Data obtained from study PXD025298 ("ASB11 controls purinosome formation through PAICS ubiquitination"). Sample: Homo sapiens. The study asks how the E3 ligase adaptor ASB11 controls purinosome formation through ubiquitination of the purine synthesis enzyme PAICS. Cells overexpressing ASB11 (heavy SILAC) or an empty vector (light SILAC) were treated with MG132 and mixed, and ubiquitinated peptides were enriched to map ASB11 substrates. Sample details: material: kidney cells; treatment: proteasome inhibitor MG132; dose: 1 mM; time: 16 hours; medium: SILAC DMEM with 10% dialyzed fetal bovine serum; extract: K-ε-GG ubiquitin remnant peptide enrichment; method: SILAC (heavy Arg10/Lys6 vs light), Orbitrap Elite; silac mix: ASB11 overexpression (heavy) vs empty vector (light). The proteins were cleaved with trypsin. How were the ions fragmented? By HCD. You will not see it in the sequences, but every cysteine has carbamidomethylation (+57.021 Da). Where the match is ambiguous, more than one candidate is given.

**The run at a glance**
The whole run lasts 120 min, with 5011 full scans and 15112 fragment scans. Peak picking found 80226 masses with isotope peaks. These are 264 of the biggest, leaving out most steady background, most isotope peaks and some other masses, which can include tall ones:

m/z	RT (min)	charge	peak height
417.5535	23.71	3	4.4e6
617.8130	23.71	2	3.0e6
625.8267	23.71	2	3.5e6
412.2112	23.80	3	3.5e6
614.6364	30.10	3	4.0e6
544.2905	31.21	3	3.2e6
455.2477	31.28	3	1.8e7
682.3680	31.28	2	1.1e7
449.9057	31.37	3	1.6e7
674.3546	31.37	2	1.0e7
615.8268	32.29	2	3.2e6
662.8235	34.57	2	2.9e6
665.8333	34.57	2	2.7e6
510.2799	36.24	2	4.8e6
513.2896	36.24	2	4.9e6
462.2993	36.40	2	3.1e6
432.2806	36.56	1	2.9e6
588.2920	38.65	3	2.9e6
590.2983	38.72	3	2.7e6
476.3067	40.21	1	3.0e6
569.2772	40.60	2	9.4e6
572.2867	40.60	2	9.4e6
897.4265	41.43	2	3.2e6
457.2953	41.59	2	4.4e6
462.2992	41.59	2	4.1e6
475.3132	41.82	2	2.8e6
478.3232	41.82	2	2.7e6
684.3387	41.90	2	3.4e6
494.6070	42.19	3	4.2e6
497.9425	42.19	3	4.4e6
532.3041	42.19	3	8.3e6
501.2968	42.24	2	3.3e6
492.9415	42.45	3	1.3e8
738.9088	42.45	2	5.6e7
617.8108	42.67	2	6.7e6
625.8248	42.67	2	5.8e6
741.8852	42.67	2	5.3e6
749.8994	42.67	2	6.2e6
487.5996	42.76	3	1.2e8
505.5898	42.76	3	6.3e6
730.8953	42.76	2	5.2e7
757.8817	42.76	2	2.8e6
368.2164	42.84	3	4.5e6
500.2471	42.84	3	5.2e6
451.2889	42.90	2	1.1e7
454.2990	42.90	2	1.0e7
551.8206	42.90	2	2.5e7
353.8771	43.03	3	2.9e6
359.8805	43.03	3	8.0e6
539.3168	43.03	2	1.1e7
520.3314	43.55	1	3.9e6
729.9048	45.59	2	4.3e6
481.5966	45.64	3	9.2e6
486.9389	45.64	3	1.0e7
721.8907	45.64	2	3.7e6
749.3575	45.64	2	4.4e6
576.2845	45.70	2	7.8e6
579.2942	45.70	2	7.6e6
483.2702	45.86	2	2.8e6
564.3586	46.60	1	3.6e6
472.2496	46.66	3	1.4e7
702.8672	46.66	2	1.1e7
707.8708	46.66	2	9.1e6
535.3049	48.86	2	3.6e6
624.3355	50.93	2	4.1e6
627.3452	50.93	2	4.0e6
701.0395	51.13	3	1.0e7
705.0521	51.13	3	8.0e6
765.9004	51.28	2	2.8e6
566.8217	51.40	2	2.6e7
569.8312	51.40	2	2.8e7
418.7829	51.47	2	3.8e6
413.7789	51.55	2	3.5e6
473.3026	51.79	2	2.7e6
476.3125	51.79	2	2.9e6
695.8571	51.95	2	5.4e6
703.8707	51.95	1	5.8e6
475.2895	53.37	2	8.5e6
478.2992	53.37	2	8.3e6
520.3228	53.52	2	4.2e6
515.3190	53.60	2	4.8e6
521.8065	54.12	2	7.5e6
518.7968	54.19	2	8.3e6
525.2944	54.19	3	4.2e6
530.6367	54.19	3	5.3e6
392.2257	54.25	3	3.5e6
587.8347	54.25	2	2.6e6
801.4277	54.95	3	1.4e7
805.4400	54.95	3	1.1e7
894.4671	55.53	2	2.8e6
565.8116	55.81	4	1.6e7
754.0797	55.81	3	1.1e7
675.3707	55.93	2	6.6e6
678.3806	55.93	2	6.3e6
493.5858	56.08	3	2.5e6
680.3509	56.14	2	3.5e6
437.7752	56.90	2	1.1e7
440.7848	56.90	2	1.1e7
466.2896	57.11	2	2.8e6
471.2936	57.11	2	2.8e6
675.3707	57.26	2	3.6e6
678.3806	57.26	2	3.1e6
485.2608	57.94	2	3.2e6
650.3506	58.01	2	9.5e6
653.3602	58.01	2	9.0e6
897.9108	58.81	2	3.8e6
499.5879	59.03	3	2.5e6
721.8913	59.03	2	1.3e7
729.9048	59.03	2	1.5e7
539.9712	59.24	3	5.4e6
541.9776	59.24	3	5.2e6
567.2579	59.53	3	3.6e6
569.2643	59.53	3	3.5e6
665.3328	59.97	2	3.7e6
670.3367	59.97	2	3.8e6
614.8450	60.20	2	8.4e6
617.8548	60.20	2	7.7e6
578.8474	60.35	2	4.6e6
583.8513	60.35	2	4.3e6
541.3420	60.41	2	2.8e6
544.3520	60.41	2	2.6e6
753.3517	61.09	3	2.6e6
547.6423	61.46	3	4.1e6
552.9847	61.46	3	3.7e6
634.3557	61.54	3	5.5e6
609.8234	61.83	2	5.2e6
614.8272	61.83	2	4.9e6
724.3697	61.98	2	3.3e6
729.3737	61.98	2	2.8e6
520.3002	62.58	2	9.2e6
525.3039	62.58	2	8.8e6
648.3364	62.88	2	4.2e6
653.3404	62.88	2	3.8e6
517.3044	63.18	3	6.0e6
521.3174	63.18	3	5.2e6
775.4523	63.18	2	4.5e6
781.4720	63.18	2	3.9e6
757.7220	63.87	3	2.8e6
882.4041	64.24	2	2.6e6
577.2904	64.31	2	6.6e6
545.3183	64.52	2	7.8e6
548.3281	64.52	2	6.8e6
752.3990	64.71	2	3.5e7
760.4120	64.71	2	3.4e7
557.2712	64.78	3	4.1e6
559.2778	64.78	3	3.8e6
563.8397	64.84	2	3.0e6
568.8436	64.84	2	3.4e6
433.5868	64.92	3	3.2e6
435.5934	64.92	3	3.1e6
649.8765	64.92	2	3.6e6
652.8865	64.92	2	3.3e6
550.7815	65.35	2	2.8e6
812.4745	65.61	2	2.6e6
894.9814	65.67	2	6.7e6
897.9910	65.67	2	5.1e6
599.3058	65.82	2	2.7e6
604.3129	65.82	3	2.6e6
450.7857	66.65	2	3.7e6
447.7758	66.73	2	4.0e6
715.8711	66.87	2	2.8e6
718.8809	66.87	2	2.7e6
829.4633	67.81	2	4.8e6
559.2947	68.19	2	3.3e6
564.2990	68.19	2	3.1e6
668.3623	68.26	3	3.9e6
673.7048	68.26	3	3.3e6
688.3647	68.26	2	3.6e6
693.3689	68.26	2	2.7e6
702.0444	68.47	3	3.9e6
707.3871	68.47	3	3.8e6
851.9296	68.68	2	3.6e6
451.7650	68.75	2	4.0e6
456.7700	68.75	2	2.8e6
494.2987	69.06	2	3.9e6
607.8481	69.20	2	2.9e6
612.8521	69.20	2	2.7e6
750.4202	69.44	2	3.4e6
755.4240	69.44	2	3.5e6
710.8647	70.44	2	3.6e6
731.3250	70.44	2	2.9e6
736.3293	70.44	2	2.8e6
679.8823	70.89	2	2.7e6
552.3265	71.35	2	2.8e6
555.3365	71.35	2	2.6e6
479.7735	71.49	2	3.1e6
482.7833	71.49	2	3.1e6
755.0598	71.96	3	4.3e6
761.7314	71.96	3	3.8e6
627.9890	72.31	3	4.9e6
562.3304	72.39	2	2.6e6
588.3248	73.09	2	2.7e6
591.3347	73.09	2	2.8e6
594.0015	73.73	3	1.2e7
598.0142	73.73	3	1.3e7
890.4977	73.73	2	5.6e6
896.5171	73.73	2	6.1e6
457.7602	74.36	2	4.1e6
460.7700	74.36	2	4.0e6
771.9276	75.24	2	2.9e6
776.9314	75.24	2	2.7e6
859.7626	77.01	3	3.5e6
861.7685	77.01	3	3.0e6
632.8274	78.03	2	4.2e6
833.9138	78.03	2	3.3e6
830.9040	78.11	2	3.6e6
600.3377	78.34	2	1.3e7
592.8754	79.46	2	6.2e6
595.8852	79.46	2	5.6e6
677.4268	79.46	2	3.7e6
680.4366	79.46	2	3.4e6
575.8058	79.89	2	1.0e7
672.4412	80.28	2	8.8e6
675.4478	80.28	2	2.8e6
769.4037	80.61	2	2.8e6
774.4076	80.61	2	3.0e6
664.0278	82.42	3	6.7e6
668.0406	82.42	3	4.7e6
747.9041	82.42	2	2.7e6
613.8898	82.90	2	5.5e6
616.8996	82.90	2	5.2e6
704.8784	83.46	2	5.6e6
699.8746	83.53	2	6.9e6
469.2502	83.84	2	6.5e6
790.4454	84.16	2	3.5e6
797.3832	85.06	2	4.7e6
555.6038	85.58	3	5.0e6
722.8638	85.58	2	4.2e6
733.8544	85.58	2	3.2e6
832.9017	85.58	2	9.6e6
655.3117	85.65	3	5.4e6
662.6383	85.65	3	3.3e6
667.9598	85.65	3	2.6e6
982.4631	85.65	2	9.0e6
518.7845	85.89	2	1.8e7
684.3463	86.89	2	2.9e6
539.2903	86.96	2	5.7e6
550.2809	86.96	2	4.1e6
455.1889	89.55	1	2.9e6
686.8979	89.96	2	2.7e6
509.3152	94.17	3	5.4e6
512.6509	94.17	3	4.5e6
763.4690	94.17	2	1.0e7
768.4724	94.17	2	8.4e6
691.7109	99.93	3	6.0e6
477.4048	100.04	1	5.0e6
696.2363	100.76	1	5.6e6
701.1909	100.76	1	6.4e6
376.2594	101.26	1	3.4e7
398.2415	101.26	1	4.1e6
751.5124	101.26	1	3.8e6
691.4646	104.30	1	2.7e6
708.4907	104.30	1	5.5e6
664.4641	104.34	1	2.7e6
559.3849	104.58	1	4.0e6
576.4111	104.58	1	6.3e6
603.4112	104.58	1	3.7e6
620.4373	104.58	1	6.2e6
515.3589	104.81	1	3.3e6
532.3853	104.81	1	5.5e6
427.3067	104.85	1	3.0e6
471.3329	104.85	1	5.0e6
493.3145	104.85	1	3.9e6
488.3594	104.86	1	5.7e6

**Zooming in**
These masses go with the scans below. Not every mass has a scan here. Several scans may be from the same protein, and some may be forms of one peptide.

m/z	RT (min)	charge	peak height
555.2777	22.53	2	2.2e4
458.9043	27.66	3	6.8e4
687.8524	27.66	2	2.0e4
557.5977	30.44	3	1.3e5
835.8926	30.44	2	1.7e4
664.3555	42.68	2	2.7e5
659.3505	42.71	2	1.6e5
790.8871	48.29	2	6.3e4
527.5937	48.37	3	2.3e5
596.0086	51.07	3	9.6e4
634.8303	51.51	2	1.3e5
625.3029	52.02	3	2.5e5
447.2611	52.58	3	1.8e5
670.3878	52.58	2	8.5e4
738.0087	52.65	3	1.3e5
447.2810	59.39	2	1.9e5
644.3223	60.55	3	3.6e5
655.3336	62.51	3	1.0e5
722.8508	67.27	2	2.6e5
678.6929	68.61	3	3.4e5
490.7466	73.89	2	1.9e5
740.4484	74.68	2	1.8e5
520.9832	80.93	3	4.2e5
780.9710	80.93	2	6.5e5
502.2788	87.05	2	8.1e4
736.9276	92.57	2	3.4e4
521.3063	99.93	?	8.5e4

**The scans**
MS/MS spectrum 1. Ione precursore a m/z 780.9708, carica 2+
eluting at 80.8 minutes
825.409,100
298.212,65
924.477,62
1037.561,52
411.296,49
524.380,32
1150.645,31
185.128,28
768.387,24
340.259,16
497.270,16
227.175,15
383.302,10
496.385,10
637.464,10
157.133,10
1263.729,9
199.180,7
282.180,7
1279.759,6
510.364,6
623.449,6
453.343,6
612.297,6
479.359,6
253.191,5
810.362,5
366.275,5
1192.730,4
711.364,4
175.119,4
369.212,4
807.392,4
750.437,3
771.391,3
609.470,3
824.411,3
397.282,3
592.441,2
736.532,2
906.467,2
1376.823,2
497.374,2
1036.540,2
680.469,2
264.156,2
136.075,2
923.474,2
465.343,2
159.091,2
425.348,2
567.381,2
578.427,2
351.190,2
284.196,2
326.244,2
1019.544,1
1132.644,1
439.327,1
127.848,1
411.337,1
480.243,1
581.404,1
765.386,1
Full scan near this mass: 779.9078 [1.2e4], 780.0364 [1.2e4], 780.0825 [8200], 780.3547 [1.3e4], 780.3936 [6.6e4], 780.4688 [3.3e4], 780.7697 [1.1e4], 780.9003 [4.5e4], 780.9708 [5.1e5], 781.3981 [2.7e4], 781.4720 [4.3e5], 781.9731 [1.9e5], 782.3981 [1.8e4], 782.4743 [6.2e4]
Marked peaks: 282.18 is y2 +PR[Label:13C(6)15N(4)] | 369.21 is y3 +S | 497.27 is y4 +Q | 612.30 is y5 +D | 711.36 is y6 +V | 768.39 is y7 +G | 825.41 is y8 +G | 924.48 is y9 +V | 1037.56 is y10 +L | 1150.65 is y11 +L | 1263.73 is y12 +L | 185.13 is b2 +AL | 298.21 is b3 +L | 411.30 is b4 +L | 524.38 is b5 +L | 637.46 is b6 +L | 736.53 is b7 +V | 1192.73 is b12 | 1279.76 is b13 +S | 1376.82 is b14 +P | 480.24 is y4-17 | 807.39 is y8-18 | 906.47 is y9-18 | 1019.54 is y10-18 | 1132.64 is y11-18 | 157.13 is a2 | 383.30 is a4 | 496.39 is a5 | 609.47 is a6 | 199.18 is internal LL-28 | 227.18 is internal LL | 326.24 is internal LLV | 340.26 is internal LLL | 439.33 is internal LLLV | 453.34 is internal LLLL
Top hit: ALLLLLVGGVDQSPR[Label:13C(6)15N(4)]
Probability: 0.99

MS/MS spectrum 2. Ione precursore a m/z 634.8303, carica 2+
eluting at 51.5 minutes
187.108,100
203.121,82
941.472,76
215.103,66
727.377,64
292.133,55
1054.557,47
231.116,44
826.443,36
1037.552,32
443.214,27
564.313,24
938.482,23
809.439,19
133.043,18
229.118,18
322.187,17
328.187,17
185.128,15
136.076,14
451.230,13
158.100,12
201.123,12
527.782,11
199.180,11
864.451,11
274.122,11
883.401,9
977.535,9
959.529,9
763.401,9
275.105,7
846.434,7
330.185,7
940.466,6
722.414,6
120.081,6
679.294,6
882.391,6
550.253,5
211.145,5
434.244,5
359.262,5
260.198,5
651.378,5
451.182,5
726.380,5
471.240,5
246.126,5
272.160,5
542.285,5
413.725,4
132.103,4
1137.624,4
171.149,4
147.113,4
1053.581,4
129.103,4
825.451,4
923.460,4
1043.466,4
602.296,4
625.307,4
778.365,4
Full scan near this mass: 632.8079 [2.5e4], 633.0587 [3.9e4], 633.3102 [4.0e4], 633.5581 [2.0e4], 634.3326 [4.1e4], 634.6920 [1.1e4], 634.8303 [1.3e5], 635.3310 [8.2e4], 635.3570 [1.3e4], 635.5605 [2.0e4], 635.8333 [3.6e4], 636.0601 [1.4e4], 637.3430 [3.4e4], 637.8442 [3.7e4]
Marked peaks: 185.13 is y1 +R[Label:13C(6)15N(4)] | 322.19 is y2 +H | 451.23 is y3 +E | 564.31 is y4 +I | 727.38 is y5 +Y | 826.44 is y6 +V | 413.73 is y6^2 | 941.47 is y7 +D | 471.24 is y7^2 | 1054.56 is y8 +L | 527.78 is y8^2 | 215.10 is b2 +DV | 328.19 is b3 +L | 443.21 is b4 +D | 542.29 is b5 +V | 923.46 is y7-18 | 187.11 is a2 | 201.12 is internal LD-28 | 229.12 is internal LD | 136.08 is imm(Y)
Top hit: DVLDVYIEHR[Label:13C(6)15N(4)]
Probability: 0.99

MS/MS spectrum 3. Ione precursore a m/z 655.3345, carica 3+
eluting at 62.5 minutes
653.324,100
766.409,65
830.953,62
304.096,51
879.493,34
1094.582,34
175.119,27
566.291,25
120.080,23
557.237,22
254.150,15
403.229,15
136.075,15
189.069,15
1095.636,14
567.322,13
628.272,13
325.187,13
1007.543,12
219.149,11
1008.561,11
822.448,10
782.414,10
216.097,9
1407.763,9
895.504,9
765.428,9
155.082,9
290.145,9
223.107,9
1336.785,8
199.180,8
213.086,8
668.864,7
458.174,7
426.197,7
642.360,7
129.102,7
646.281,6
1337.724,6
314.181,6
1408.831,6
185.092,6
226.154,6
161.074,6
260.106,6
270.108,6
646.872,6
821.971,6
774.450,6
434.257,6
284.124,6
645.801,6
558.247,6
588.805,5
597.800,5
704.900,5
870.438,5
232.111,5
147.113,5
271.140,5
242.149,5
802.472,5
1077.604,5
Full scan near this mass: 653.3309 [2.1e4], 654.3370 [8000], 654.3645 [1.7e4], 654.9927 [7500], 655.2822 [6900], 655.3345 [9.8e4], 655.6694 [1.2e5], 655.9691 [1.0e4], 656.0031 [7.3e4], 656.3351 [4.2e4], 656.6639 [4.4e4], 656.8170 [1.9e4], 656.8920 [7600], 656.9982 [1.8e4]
Marked peaks: 175.12 is y1 +R | 290.15 is y2 +D | 403.23 is y3 +I | 566.29 is y4 +Y | 653.32 is y5 +S | 766.41 is y6 +L | 879.49 is y7 +L | 1007.54 is y8 +Q | 1094.58 is y9 +S | 668.86 is y10^2 +K[GG] | 1407.76 is y11 +A | 830.95 is y14^2 +PGV | 189.07 is b2 +MG | 304.10 is b3 +D | 458.17 is b5 +PG | 557.24 is b6 +V | 628.27 is b7 +A | 822.45 is y14-17^2 | 161.07 is a2 | 155.08 is internal PG | 185.09 is internal DP-28 | 213.09 is internal DP | 216.10 is internal SQ | 242.15 is internal QL | 254.15 is internal PGV | 270.11 is internal GDP | 314.18 is internal AK[GG] | 325.19 is internal PGVA | 567.32 is internal PGVAK[GG] | 136.08 is imm(Y) | 558.25 is b6+i | 1008.56 is y8+i
Top hit: MGDPGVAK[GG]SQLLSYIDR
Probability: 0.99

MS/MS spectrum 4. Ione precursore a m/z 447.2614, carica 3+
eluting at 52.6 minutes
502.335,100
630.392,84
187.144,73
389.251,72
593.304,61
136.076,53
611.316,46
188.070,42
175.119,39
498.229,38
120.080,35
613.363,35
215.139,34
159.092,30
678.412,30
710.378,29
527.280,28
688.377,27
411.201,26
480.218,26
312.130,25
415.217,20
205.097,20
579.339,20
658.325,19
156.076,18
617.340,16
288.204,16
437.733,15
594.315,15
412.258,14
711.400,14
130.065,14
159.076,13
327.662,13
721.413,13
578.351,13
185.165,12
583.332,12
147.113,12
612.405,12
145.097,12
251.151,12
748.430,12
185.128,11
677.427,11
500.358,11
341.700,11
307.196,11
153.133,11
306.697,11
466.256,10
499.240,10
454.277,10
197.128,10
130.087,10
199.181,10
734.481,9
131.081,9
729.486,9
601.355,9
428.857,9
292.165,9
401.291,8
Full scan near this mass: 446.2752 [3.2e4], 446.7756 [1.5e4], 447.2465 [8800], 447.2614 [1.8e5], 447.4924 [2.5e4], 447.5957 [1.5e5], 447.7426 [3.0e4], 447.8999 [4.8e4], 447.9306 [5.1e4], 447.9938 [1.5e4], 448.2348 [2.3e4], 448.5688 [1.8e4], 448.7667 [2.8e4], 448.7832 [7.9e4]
Marked peaks: 175.12 is y1 +R | 288.20 is y2 +L | 389.25 is y3 +T | 502.34 is y4 +L | 630.39 is y5 +Q | 312.13 is b3 +SSH | 411.20 is b4 +V | 498.23 is b5 +S | 611.32 is b6 +L | 710.38 is b7 +V | 583.33 is b11^2 | 613.36 is y5-17 | 306.70 is y5-18^2 | 480.22 is b5-18 | 593.30 is b6-18 | 187.14 is internal LT-28 | 197.13 is internal LT-18 | 215.14 is internal LT | 499.24 is b5+i | 594.32 is b6-18+i
Top hit: SSHVSLVQLTLR
Probability: 0.99

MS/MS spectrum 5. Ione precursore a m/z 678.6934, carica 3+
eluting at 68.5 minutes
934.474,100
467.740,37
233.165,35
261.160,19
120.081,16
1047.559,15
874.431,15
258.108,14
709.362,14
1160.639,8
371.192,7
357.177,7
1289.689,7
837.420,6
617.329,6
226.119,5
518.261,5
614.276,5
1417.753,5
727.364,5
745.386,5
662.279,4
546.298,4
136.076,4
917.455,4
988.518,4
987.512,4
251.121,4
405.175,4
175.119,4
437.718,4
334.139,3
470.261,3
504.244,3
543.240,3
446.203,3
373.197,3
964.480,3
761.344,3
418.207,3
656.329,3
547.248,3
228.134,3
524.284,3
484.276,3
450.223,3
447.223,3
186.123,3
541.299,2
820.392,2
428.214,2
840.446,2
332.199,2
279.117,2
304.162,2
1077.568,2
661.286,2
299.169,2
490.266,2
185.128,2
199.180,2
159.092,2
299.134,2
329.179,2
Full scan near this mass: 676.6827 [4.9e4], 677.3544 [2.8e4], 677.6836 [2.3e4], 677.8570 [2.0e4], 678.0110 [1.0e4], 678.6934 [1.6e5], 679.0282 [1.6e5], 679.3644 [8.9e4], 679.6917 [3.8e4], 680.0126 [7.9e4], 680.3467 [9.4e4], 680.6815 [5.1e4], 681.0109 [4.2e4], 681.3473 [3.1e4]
Marked peaks: 175.12 is y1 +R | 304.16 is y2 +E | 546.30 is y3 +K[GG] | 709.36 is y4 +Y | 837.42 is y5 +Q | 934.47 is y6 +P | 467.74 is y6^2 | 1047.56 is y7 +L | 524.28 is y7^2 | 1160.64 is y8 +L | 1289.69 is y9 +E | 1417.75 is y10 +Q | 261.16 is b2 +LF | 332.20 is b3 +A | 447.22 is b4 +D | 518.26 is b5 +A | 617.33 is b6 +V | 745.39 is b7 +Q | 874.43 is b8 +E | 987.51 is b9 +L | 820.39 is y5-17 | 917.46 is y6-17 | 233.17 is a2 | 490.27 is a5 | 226.12 is internal PQ | 228.13 is internal VQ | 258.11 is internal QE | 299.17 is internal AVQ | 334.14 is internal FAD | 357.18 is internal VQE | 371.19 is internal QEL | 405.18 is internal FADA | 428.21 is internal AVQE | 470.26 is internal VQEL | 484.28 is internal QELL | 120.08 is imm(F) | 136.08 is imm(Y) | 988.52 is b9+i
Top hit: LFADAVQELLPQYK[GG]ER
Probability: 0.99

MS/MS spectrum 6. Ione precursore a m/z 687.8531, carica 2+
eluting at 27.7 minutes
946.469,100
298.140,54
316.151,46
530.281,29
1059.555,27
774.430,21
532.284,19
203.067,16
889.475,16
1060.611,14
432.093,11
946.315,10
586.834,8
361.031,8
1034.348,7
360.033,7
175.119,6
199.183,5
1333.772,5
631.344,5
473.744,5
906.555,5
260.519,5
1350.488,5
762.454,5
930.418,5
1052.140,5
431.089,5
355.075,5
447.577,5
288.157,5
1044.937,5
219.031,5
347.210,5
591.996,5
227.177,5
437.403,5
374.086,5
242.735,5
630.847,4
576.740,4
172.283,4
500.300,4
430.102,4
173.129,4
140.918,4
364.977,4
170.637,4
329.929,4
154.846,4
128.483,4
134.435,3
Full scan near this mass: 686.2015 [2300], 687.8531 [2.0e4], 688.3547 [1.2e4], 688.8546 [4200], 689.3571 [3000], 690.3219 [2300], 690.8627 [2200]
Marked peaks: 175.12 is y1 +R | 347.21 is y3 +TA | 532.28 is y5 +GQ | 774.43 is y6 +K[GG] | 946.47 is y8 +GD | 473.74 is y8^2 | 1059.56 is y9 +L | 530.28 is y9^2 | 586.83 is y10^2 +L | 203.07 is b2 +DS | 316.15 is b3 +L | 298.14 is b3-18 | 288.16 is a3 | 199.18 is internal LL-28 | 227.18 is internal LL
Top hit: DSLLGDK[GG]GQTAR
Probability: 0.99

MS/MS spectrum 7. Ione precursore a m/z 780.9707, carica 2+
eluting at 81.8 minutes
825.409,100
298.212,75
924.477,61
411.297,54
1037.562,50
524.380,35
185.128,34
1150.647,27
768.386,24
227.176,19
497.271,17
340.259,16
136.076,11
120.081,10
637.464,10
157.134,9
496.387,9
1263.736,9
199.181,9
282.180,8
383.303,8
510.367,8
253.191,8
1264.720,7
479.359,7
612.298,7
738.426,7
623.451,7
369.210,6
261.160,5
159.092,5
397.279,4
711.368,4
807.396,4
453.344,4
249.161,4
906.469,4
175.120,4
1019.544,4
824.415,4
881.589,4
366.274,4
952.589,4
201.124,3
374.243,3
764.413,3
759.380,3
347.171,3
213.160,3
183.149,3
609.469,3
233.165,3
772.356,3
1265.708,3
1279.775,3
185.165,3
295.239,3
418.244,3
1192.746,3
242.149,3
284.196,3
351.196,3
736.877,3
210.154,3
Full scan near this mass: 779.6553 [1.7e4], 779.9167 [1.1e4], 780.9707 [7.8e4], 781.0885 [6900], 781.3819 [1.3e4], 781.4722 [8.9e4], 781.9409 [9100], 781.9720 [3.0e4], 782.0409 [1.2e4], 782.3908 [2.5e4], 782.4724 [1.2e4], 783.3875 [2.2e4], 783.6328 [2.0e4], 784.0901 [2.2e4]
Same precursor as scan 1. Shared peaks include scan 1's y5, y6, y7, y8, y9, y10, y11 and y12.
Marked peaks: 282.18 is y2 +PR[Label:13C(6)15N(4)] | 369.21 is y3 +S | 497.27 is y4 +Q | 612.30 is y5 +D | 711.37 is y6 +V | 768.39 is y7 +G | 825.41 is y8 +G | 924.48 is y9 +V | 1037.56 is y10 +L | 1150.65 is y11 +L | 1263.74 is y12 +L | 185.13 is b2 +AL | 298.21 is b3 +L | 411.30 is b4 +L | 524.38 is b5 +L | 637.46 is b6 +L | 351.20 is y3-18 | 807.40 is y8-18 | 906.47 is y9-18 | 1019.54 is y10-18 | 157.13 is a2 | 383.30 is a4 | 496.39 is a5 | 609.47 is a6 | 185.17 is internal LV-28 | 199.18 is internal LL-28 | 213.16 is internal LV | 227.18 is internal LL | 340.26 is internal LLL | 453.34 is internal LLLL | 1264.72 is y12+i | 1265.71 is y12+2i
Top hit: ALLLLLVGGVDQSPR[Label:13C(6)15N(4)]
Probability: 0.99

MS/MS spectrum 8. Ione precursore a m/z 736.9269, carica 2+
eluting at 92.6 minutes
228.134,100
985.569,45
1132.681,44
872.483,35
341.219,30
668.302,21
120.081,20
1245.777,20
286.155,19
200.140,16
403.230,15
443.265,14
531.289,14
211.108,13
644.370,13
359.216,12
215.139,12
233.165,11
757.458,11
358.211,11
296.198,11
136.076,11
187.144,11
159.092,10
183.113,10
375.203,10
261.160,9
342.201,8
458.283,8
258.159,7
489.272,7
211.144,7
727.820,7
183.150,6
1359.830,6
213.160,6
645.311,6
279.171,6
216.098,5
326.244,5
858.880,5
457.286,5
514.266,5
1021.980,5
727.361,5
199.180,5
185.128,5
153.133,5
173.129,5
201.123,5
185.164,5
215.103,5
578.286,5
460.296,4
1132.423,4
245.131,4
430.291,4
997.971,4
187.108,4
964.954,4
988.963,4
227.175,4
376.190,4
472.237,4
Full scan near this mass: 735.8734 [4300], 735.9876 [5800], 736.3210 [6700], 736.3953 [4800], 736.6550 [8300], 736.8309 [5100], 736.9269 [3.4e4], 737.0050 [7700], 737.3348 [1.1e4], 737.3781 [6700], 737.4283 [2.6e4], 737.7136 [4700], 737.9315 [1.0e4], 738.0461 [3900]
Marked peaks: 153.13 is y1 +K[Label:13C(6)] | 403.23 is y3 +SY | 531.29 is y4 +Q | 644.37 is y5 +L | 757.46 is y6 +L | 872.48 is y7 +D | 985.57 is y8 +L | 228.13 is b2 +LN | 341.22 is b3 +L | 514.27 is y4-17 | 211.11 is b2-17 | 200.14 is a2 | 199.18 is internal LL-28 | 216.10 is internal QS | 227.18 is internal LL | 233.17 is internal LF-28 | 261.16 is internal LF | 342.20 is internal LDL | 375.20 is internal NLF | 376.19 is internal FLD | 489.27 is internal LFLD | 120.08 is imm(F) | 136.08 is imm(Y)
Top hit: LNLFLDLLQSYK[Label:13C(6)]
Probability: 0.99

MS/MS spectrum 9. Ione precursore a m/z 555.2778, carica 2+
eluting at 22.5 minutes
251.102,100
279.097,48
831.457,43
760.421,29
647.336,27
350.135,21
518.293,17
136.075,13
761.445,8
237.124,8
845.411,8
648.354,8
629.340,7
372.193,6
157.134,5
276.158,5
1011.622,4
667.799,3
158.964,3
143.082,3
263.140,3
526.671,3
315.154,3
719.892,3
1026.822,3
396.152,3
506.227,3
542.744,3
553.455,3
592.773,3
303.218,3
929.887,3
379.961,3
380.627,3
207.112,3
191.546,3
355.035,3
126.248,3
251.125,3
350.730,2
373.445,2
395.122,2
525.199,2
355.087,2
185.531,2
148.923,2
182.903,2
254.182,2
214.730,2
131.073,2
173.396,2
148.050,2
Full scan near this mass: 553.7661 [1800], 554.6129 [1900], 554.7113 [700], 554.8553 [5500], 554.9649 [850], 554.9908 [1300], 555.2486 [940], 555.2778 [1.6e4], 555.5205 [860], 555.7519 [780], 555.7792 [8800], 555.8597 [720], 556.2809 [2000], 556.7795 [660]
Marked peaks: 518.29 is y3 +KEK[GG] | 647.34 is y4 +E | 760.42 is y5 +L | 831.46 is y6 +A | 279.10 is b2 +DY | 350.14 is b3 +A | 372.19 is y2-18 | 251.10 is a2 | 136.08 is imm(Y)
Top hit: DYALEKEK[GG]
Probability: 0.55
Close rivals: DYALEK[GG]EK (0.45)

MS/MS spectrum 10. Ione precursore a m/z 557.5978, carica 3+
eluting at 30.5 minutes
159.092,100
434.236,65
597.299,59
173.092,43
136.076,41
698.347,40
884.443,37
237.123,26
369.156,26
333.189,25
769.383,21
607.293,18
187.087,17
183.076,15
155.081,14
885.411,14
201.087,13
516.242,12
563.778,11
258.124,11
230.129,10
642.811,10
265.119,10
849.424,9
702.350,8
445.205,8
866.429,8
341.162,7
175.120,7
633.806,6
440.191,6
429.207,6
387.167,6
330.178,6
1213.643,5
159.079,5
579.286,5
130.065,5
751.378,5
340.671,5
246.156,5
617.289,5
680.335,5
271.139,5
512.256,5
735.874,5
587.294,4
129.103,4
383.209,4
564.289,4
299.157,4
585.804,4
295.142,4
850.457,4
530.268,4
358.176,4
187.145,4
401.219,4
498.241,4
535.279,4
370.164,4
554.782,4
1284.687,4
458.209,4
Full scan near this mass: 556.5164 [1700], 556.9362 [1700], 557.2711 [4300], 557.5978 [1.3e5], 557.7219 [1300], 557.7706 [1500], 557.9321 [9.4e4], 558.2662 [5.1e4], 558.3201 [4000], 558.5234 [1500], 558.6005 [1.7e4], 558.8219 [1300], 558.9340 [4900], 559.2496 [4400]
Marked peaks: 175.12 is y1 +R | 246.16 is y2 +A | 333.19 is y3 +S | 434.24 is y4 +T | 597.30 is y5 +Y | 299.16 is y5^2 | 698.35 is y6 +T | 769.38 is y7 +A | 563.78 is y9^2 +K[GG]D | 607.29 is y10^2 +S | 642.81 is y11^2 +A | 201.09 is b2 +EA | 387.17 is b3 +W | 458.21 is b4 +A | 579.29 is y5-18 | 680.34 is y6-18 | 340.67 is y6-18^2 | 341.16 is y6-17^2 | 751.38 is y7-18 | 633.81 is y11-18^2 | 183.08 is b2-18 | 369.16 is b3-18 | 440.19 is b4-18 | 173.09 is a2 | 159.08 is internal AS | 230.13 is internal AW-28 | 237.12 is internal TY-28 | 258.12 is internal AW | 265.12 is internal TY | 330.18 is internal SK[GG] | 358.18 is internal K[GG]D | 383.21 is internal ASK[GG]-18 | 401.22 is internal ASK[GG] | 429.21 is internal K[GG]DA | 445.21 is internal SK[GG]D | 516.24 is internal ASK[GG]D | 587.29 is internal WASK[GG] | 136.08 is imm(Y) | 159.09 is imm(W) | 370.16 is b3-18+i | 564.29 is y9^2+i
Top hit: EAWASK[GG]DATYTSAR
Probability: 0.99

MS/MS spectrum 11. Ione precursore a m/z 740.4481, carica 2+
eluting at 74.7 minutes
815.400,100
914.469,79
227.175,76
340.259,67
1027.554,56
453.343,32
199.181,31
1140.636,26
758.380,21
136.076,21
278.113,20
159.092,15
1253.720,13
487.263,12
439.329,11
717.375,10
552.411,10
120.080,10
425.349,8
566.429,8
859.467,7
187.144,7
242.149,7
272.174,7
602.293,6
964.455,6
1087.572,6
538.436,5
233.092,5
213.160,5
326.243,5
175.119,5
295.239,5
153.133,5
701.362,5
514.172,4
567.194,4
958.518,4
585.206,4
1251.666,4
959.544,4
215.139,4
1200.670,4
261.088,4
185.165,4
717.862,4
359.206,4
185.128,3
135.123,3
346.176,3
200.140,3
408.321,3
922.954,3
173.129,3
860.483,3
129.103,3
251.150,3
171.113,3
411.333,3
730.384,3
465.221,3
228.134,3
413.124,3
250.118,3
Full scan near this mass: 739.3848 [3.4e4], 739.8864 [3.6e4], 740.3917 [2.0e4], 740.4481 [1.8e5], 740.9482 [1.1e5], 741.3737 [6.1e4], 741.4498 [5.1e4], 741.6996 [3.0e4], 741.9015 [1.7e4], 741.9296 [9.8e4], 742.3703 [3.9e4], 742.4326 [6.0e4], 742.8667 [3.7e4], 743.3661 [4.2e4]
Marked peaks: 175.12 is y1 +R | 272.17 is y2 +P | 359.21 is y3 +S | 487.26 is y4 +Q | 602.29 is y5 +D | 701.36 is y6 +V | 758.38 is y7 +G | 815.40 is y8 +G | 914.47 is y9 +V | 1027.55 is y10 +L | 1140.64 is y11 +L | 1253.72 is y12 +L | 227.18 is b2 +LL | 340.26 is b3 +L | 453.34 is b4 +L | 566.43 is b5 +L | 199.18 is a2 | 425.35 is a4 | 538.44 is a5 | 185.17 is internal LV-28 | 213.16 is internal LV | 326.24 is internal LLV | 439.33 is internal LLLV
Top hit: LLLLLVGGVDQSPR
Probability: 0.99

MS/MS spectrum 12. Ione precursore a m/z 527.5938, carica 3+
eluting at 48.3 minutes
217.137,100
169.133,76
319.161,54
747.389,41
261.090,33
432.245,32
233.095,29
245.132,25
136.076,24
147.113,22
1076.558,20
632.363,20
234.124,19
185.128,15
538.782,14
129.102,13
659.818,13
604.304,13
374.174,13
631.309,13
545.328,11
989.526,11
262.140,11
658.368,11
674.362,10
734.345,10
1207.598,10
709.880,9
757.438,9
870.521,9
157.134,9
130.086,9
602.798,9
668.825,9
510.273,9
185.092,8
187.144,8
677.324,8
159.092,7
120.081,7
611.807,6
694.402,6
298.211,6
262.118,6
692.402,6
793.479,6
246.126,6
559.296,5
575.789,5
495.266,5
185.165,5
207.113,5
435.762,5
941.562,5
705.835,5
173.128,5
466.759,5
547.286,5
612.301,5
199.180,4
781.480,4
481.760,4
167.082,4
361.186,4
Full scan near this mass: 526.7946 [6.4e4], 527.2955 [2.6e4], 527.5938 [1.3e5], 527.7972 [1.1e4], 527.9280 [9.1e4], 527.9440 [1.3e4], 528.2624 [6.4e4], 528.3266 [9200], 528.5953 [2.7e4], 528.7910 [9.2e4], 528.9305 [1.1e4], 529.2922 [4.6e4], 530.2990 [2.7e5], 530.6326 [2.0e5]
Marked peaks: 147.11 is y1 +K | 262.14 is y2 +D | 319.16 is y3 +G | 432.25 is y4 +L | 545.33 is y5 +L | 632.36 is y6 +S | 747.39 is y7 +D | 989.53 is y8 +K[GG] | 495.27 is y8^2 | 1076.56 is y9 +S | 538.78 is y9^2 | 1207.60 is y10 +M | 604.30 is y10^2 | 668.83 is y11^2 +E | 734.35 is y12^2 +M | 245.13 is b2 +LM | 374.17 is b3 +E | 129.10 is y1-18 | 130.09 is y1-17 | 659.82 is y11-18^2 | 217.14 is a2 | 233.10 is internal ME-28 | 261.09 is internal ME
Top hit: LMEMSK[GG]DSLLGDK
Probability: 0.99

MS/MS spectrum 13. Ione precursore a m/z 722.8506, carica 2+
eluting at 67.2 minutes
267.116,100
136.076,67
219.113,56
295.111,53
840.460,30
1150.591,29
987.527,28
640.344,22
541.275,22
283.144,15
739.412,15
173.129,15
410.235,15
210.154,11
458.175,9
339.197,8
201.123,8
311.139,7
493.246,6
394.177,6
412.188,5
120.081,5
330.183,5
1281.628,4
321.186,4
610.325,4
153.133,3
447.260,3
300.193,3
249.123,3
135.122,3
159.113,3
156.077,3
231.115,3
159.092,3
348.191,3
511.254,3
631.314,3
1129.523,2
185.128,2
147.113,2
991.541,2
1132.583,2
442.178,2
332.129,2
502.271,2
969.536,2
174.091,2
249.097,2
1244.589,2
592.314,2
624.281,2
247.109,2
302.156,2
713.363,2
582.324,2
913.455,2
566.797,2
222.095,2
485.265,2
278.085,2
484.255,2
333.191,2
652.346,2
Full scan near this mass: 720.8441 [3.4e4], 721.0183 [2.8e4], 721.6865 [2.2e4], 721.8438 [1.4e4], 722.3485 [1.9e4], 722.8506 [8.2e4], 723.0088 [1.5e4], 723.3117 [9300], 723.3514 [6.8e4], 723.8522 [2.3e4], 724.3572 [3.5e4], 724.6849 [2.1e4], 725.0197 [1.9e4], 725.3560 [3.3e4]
Marked peaks: 153.13 is y1 +K[Label:13C(6)] | 210.15 is y2 +G | 339.20 is y3 +E | 410.24 is y4 +A | 541.28 is y5 +M | 640.34 is y6 +V | 739.41 is y7 +V | 840.46 is y8 +T | 987.53 is y9 +F | 1150.59 is y10 +Y | 1281.63 is y11 +M | 295.11 is b2 +YM | 458.18 is b3 +Y | 135.12 is y1-18 | 321.19 is y3-18 | 485.27 is y9-18^2 | 1132.58 is y10-18 | 566.80 is y10-18^2 | 267.12 is a2 | 173.13 is internal TV-28 | 201.12 is internal TV | 231.12 is internal VM | 249.12 is internal FT | 283.14 is internal YF-28 | 300.19 is internal TVV | 302.16 is internal VMA | 311.14 is internal YF | 330.18 is internal VVM | 332.13 is internal MAE | 348.19 is internal FTV | 394.18 is internal YFT-18 | 412.19 is internal YFT | 442.18 is internal MYF | 447.26 is internal FTVV | 511.25 is internal YFTV | 120.08 is imm(F) | 136.08 is imm(Y)
Top hit: YMYFTVVMAEGK[Label:13C(6)]
Probability: 0.99

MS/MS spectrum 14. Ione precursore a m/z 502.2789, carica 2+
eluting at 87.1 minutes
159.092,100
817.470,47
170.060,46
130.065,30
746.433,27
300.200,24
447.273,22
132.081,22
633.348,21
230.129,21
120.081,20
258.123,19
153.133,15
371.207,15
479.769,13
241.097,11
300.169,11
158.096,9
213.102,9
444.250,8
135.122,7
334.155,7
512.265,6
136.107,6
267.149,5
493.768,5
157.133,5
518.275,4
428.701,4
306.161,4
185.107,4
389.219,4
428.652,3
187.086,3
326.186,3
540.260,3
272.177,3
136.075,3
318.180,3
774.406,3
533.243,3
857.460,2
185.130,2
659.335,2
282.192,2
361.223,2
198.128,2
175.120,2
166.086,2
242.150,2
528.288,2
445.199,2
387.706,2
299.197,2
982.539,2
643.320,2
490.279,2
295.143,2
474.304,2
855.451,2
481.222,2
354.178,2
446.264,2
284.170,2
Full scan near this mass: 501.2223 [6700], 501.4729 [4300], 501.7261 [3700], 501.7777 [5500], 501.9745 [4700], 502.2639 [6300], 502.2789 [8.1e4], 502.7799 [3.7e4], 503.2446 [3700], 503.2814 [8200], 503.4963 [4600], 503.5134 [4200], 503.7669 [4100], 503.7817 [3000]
Marked peaks: 153.13 is y1 +K[Label:13C(6)] | 300.20 is y2 +F | 447.27 is y3 +F | 633.35 is y4 +W | 746.43 is y5 +L | 817.47 is y6 +A | 258.12 is b2 +WA | 371.21 is b3 +L | 135.12 is y1-18 | 136.11 is y1-17 | 282.19 is y2-18 | 230.13 is a2 | 493.77 is prec-17^2 | 157.13 is internal AL-28 | 185.13 is internal AL | 267.15 is internal FF-28 | 272.18 is internal LW-28 | 295.14 is internal FF | 300.17 is internal LW | 306.16 is internal WF-28 | 334.16 is internal WF | 481.22 is internal WFF | 518.28 is internal ALWF | 120.08 is imm(F) | 159.09 is imm(W)
Top hit: WALWFFK[Label:13C(6)]
Probability: 0.99

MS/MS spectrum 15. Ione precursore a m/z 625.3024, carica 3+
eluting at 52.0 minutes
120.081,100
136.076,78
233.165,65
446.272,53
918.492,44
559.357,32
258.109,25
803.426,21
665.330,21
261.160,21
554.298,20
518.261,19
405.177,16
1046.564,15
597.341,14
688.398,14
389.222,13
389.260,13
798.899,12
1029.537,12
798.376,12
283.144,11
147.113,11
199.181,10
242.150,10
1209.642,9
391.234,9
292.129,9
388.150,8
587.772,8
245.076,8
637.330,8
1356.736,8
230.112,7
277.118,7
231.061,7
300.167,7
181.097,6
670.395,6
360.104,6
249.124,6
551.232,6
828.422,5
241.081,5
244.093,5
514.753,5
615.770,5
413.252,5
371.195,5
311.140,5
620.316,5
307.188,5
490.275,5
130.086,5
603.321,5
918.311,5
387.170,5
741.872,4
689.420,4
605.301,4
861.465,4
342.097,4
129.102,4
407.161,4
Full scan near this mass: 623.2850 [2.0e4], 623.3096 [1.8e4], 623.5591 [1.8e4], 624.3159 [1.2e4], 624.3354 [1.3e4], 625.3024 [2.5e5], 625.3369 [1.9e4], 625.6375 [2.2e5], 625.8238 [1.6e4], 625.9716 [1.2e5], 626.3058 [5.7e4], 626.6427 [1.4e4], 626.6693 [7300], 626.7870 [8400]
Marked peaks: 147.11 is y1 +K | 446.27 is y3 +GK[GG] | 559.36 is y4 +L | 688.40 is y5 +E | 803.43 is y6 +D | 261.16 is b2 +FL | 389.22 is b3 +Q | 518.26 is b4 +E | 665.33 is b5 +F | 129.10 is y1-18 | 130.09 is y1-17 | 514.75 is y8-18^2 | 798.38 is y12-18^2 | 233.17 is a2 | 637.33 is a5 | 230.11 is internal QE-28 | 231.06 is internal DD | 242.15 is internal LQ | 244.09 is internal QD | 245.08 is internal DE | 249.12 is internal EF-28 | 258.11 is internal QE | 277.12 is internal EF | 283.14 is internal FY-28 | 292.13 is internal YQ | 300.17 is internal GK[GG] | 311.14 is internal FY | 342.10 is internal DDE-18 | 360.10 is internal DDE | 371.20 is internal LQE | 387.17 is internal QEF-18 | 405.18 is internal QEF | 407.16 is internal YQD | 413.25 is internal LGK[GG] | 120.08 is imm(F) | 136.08 is imm(Y)
Top hit: FLQEFYQDDELGK[GG]K
Probability: 0.99

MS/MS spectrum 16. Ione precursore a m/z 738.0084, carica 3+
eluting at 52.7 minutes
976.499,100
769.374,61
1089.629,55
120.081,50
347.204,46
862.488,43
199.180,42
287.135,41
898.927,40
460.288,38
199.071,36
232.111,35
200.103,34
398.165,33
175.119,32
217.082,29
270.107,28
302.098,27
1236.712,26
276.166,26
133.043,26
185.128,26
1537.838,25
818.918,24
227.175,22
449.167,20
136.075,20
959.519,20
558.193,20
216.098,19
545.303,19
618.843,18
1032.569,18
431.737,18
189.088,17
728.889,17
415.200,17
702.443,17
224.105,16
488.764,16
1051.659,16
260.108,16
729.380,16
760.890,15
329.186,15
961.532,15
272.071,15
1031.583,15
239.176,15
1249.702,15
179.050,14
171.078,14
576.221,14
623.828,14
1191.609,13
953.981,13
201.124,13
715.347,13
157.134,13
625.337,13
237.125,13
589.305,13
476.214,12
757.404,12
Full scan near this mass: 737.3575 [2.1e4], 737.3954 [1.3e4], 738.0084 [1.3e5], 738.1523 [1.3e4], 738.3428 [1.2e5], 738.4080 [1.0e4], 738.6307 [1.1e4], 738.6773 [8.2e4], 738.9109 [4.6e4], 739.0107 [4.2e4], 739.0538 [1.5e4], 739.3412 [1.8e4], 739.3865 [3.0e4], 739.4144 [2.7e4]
Marked peaks: 175.12 is y1 +R | 276.17 is y2 +T | 347.20 is y3 +A | 460.29 is y4 +L | 702.44 is y5 +K[GG] | 862.49 is y6 +C | 431.74 is y6^2 | 976.50 is y7 +N | 488.76 is y7^2 | 1089.63 is y8 +L | 545.30 is y8^2 | 618.84 is y9^2 +F | 769.37 is y12^2 +GDE | 818.92 is y13^2 +V | 898.93 is y14^2 +C | 217.08 is b2 +ES | 576.22 is b5 +AQC | 329.19 is y3-18 | 760.89 is y12-17^2 | 953.98 is y15-18^2 | 199.07 is b2-18 | 270.11 is b3-18 | 398.17 is b4-18 | 558.19 is b5-18 | 189.09 is a2 | 157.13 is internal LA-28 | 185.13 is internal LA | 200.10 is internal AQ | 232.11 is internal CV-28 | 260.11 is internal CV | 287.14 is internal SAQ | 302.10 is internal GDE | 449.17 is internal GDEF | 120.08 is imm(F) | 133.04 is imm(C(cam))
Top hit: ESAQCVGDEFLNCK[GG]LATR
Probability: 0.99

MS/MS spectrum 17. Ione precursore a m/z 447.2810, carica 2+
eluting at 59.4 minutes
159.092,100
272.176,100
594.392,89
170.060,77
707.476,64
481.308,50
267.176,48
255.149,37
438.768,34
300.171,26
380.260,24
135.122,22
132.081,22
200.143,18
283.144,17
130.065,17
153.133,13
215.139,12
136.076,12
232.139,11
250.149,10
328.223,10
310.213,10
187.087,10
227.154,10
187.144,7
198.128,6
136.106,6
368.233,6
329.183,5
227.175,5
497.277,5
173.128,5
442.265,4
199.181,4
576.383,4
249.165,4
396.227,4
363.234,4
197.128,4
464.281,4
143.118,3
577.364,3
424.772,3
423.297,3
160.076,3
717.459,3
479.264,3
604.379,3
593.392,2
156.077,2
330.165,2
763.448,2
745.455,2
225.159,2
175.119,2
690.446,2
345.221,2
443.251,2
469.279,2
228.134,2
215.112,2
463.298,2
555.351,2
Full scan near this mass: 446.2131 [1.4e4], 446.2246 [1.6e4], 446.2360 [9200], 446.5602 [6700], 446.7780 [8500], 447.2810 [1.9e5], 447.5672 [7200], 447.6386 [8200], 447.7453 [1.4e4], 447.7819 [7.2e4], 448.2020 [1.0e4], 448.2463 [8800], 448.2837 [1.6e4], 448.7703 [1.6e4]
Marked peaks: 153.13 is y1 +K[Label:13C(6)] | 267.18 is y2 +N | 380.26 is y3 +L | 481.31 is y4 +T | 594.39 is y5 +I | 707.48 is y6 +L | 300.17 is b2 +WL | 135.12 is y1-18 | 136.11 is y1-17 | 249.17 is y2-18 | 250.15 is y2-17 | 363.23 is y3-17 | 463.30 is y4-18 | 464.28 is y4-17 | 576.38 is y5-18 | 577.36 is y5-17 | 690.45 is y6-17 | 272.18 is a2 | 438.77 is prec-17^2 | 187.14 is internal IT-28 | 197.13 is internal IT-18 | 199.18 is internal LI-28 | 200.14 is internal LN-28 | 215.14 is internal IT | 227.18 is internal LI | 228.13 is internal LN | 310.21 is internal LIT-18 | 328.22 is internal LIT | 329.18 is internal TLN | 442.27 is internal ITLN | 159.09 is imm(W)
Top hit: WLITLNK[Label:13C(6)]
Probability: 0.99

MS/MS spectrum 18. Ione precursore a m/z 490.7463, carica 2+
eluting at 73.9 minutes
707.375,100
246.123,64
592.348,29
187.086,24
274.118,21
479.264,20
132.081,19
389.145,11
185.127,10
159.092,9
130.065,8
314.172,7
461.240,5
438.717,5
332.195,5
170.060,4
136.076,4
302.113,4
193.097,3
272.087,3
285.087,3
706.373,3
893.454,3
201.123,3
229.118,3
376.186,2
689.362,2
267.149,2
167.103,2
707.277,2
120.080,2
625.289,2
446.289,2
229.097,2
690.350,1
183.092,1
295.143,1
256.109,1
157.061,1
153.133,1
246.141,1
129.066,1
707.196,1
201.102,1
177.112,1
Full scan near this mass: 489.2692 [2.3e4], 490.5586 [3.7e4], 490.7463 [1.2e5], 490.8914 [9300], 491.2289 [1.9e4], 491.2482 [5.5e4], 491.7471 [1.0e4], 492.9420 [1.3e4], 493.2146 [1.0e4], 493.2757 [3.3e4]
Marked peaks: 185.13 is y1 +R[Label:13C(6)15N(4)] | 332.20 is y2 +F | 479.26 is y3 +F | 592.35 is y4 +I | 707.38 is y5 +D | 893.45 is y6 +W | 274.12 is b2 +SW | 389.15 is b3 +D | 689.36 is y5-18 | 690.35 is y5-17 | 438.72 is y6-17^2 | 256.11 is b2-18 | 246.12 is a2 | 201.12 is internal DI-28 | 229.12 is internal DI | 267.15 is internal FF-28 | 295.14 is internal FF | 302.11 is internal WD | 376.19 is internal DIF | 120.08 is imm(F) | 159.09 is imm(W)
Top hit: SWDIFFR[Label:13C(6)15N(4)]
Probability: 0.99

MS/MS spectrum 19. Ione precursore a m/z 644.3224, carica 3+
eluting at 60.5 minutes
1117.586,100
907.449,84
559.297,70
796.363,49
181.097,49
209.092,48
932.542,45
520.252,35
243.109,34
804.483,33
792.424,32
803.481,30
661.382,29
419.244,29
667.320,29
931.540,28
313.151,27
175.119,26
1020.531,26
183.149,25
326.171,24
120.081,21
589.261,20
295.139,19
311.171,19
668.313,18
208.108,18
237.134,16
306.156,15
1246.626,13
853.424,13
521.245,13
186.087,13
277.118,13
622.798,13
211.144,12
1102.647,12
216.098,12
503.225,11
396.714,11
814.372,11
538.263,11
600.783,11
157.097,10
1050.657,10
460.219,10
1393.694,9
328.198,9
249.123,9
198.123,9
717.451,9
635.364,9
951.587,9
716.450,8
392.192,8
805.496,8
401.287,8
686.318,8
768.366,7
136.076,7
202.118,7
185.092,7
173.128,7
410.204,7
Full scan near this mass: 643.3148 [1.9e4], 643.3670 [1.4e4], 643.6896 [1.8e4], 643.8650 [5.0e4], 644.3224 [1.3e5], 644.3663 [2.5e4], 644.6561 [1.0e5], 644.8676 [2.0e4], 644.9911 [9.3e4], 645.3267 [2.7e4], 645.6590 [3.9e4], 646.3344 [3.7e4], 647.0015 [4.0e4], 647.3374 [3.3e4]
Marked peaks: 175.12 is y1 +R | 306.16 is y2 +M | 419.24 is y3 +L | 661.38 is y4 +K[GG] | 792.42 is y5 +M | 396.71 is y5^2 | 907.45 is y6 +D | 1020.53 is y7 +L | 1117.59 is y8 +P | 559.30 is y8^2 | 1246.63 is y9 +E | 1393.69 is y10 +F | 853.42 is y13^2 +PSQ | 410.20 is b4 | 538.26 is b5 +Q | 814.37 is b7 +FE | 208.11 is b2-18 | 209.09 is b2-17 | 392.19 is b4-18 | 520.25 is b5-18 | 667.32 is b6-18 | 796.36 is b7-18 | 198.12 is a2 | 157.10 is internal PS-28 | 183.15 is internal PL-28 | 185.09 is internal PS | 211.14 is internal PL | 216.10 is internal SQ | 249.12 is internal FE-28 | 277.12 is internal FE | 295.14 is internal PSQ-18 | 313.15 is internal PSQ | 326.17 is internal PLD | 460.22 is internal PSQF | 589.26 is internal PSQFE | 686.32 is internal PPSQFE | 120.08 is imm(F) | 668.31 is b6-18+i
Top hit: QPPSQFEPLDMK[GG]LMR
Probability: 0.99

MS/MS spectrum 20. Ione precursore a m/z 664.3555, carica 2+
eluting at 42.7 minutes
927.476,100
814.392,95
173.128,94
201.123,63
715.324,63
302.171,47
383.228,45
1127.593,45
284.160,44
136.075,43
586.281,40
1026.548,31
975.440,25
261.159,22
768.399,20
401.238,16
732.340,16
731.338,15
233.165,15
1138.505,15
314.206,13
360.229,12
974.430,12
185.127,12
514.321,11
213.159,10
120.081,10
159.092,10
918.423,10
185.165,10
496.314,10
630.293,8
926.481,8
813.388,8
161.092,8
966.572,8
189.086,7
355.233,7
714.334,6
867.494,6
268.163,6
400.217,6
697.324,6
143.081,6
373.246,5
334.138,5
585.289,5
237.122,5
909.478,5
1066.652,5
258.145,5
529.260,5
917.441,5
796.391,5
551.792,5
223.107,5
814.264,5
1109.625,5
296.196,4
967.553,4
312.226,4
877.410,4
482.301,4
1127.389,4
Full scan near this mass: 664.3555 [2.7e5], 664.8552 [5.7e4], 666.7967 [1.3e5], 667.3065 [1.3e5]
Marked peaks: 185.13 is y1 +R[Label:13C(6)15N(4)] | 400.22 is y3 +NT | 529.26 is y4 +E | 586.28 is y5 +G | 715.32 is y6 +E | 814.39 is y7 +V | 927.48 is y8 +L | 1026.55 is y9 +V | 1127.59 is y10 +T | 201.12 is b2 +SI | 302.17 is b3 +T | 401.24 is b4 +V | 514.32 is b5 +L | 268.16 is y2-18 | 284.16 is b3-18 | 383.23 is b4-18 | 496.31 is b5-18 | 173.13 is a2 | 373.25 is a4 | 185.17 is internal VL-28 | 213.16 is internal VL | 296.20 is internal ITV-18 | 312.23 is internal VLV | 314.21 is internal ITV
Top hit: SITVLVEGENTR[Label:13C(6)15N(4)]
Probability: 0.99

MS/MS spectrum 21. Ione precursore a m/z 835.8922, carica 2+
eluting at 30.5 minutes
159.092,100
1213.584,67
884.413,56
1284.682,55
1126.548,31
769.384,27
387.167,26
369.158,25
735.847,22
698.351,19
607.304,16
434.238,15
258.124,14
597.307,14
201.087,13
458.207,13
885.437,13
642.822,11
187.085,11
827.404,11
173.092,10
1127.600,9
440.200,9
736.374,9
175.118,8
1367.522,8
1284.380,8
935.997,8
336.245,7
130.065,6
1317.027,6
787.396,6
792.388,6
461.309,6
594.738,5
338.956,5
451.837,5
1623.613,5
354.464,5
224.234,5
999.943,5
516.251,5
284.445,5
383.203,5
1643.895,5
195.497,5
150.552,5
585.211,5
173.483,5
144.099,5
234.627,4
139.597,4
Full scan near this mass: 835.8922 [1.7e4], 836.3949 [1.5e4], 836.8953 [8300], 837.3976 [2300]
The same neutral mass as scan 10, at another charge and at about the same time. Recurring here: that scan's b4, y1, y4, y5, y6, y7, y10^2 and y11^2.
Marked peaks: 175.12 is y1 +R | 434.24 is y4 +TSA | 597.31 is y5 +Y | 698.35 is y6 +T | 769.38 is y7 +A | 884.41 is y8 +D | 1126.55 is y9 +K[GG] | 1213.58 is y10 +S | 607.30 is y10^2 | 642.82 is y11^2 +A | 735.85 is y12^2 +W | 201.09 is b2 +EA | 387.17 is b3 +W | 458.21 is b4 +A | 369.16 is b3-18 | 440.20 is b4-18 | 173.09 is a2 | 258.12 is internal AW | 516.25 is internal ASK[GG]D | 159.09 is imm(W)
Top hit: EAWASK[GG]DATYTSAR
Probability: 0.99

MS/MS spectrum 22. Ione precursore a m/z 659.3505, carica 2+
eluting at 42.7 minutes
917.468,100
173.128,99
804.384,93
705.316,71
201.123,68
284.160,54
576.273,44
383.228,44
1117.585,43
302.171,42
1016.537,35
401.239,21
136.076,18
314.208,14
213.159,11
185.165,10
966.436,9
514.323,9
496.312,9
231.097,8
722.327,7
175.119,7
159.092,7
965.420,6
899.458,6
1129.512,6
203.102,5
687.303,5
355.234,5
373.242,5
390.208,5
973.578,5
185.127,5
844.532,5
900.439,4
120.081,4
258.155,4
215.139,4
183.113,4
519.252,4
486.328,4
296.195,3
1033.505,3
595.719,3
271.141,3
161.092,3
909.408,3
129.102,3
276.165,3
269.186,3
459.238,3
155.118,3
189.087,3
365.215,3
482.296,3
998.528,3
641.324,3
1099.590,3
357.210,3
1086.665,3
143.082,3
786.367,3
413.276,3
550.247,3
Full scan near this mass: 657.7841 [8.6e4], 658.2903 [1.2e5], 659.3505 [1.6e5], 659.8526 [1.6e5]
Relative to scan 20, this peptide measures about 10.01 Da lighter. Recurring here: that scan's b2, b3, b4 and b5. Shifted by that mass: that scan's y1 to 175.12, y3 to 390.21, y4 to 519.25, y5 to 576.27, y6 to 705.32.
Marked peaks: 175.12 is y1 +R | 276.17 is y2 +T | 390.21 is y3 +N | 519.25 is y4 +E | 576.27 is y5 +G | 705.32 is y6 +E | 804.38 is y7 +V | 917.47 is y8 +L | 459.24 is y8^2 | 1016.54 is y9 +V | 1117.59 is y10 +T | 201.12 is b2 +SI | 302.17 is b3 +T | 401.24 is b4 +V | 514.32 is b5 +L | 258.16 is y2-18 | 687.30 is y6-18 | 786.37 is y7-18 | 899.46 is y8-18 | 900.44 is y8-17 | 998.53 is y9-18 | 183.11 is b2-18 | 284.16 is b3-18 | 383.23 is b4-18 | 496.31 is b5-18 | 173.13 is a2 | 373.24 is a4 | 486.33 is a5 | 185.17 is internal VL-28 | 213.16 is internal VL | 215.14 is internal IT | 296.20 is internal ITV-18 | 314.21 is internal ITV | 413.28 is internal TVLV
Top hit: SITVLVEGENTR
Probability: 0.90

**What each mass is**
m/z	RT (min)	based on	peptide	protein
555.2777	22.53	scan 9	DYALEKEK[GG] (site uncertain)	MCM7
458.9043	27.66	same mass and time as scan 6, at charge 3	DSLLGDK[GG]GQTAR	MCM7
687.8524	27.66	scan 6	DSLLGDK[GG]GQTAR	MCM7
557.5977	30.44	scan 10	EAWASK[GG]DATYTSAR	MCM7
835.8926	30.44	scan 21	EAWASK[GG]DATYTSAR	MCM7
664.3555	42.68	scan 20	SITVLVEGENTR[Label:13C(6)15N(4)]	MCM7
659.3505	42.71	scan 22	SITVLVEGENTR	MCM7
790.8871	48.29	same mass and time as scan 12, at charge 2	LMEMSK[GG]DSLLGDK	MCM7
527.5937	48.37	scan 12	LMEMSK[GG]DSLLGDK	MCM7
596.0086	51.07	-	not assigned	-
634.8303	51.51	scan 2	DVLDVYIEHR[Label:13C(6)15N(4)]	MCM7
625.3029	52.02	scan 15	FLQEFYQDDELGK[GG]K	MCM7
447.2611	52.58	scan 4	SSHVSLVQLTLR	PCNA
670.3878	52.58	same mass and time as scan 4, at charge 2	SSHVSLVQLTLR	PCNA
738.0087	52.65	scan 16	ESAQCVGDEFLNCK[GG]LATR	SNX8
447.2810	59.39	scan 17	WLITLNK[Label:13C(6)]	EIF4E
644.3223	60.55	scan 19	QPPSQFEPLDMK[GG]LMR	MCM7
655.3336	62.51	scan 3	MGDPGVAK[GG]SQLLSYIDR	MCM7
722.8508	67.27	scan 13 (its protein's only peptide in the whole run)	YMYFTVVMAEGK[Label:13C(6)]	PHLDA1 (rests on one peptide)
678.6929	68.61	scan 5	LFADAVQELLPQYK[GG]ER	MCM7
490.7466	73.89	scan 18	SWDIFFR[Label:13C(6)15N(4)]	OGDH
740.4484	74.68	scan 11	LLLLLVGGVDQSPR	MCM7
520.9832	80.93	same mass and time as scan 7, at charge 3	ALLLLLVGGVDQSPR[Label:13C(6)15N(4)]	MCM7
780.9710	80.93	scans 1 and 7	ALLLLLVGGVDQSPR[Label:13C(6)15N(4)]	MCM7
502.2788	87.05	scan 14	WALWFFK[Label:13C(6)]	EIF4E (or a close relative)
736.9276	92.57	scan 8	LNLFLDLLQSYK[Label:13C(6)]	SNX8
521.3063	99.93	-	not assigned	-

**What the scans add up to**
- Scans 1, 2, 3, 5, 6, 7, 9, 10, 11, 12, 15, 19, 20, 21 and 22: 12 peptides of DNA replication licensing factor MCM7 (MCM7, P33993). These scans cover residues 5-12, 16-29, 76-91, 97-106, 252-263, 353-367, 380-396, 546-560, 591-604 and 636-653 of its 719 residues.
- Scans 8 and 16: 2 peptides of Sorting nexin-8 (SNX8, Q9Y5X2). These scans cover residues 188-205 and 317-328 of its 465 residues.
- Scans 14 and 17: 2 peptides of Eukaryotic translation initiation factor 4E (EIF4E, P06730). These scans cover residues 43-49 and 113-119 of its 217 residues. 1 of the peptides could also come from a close relative.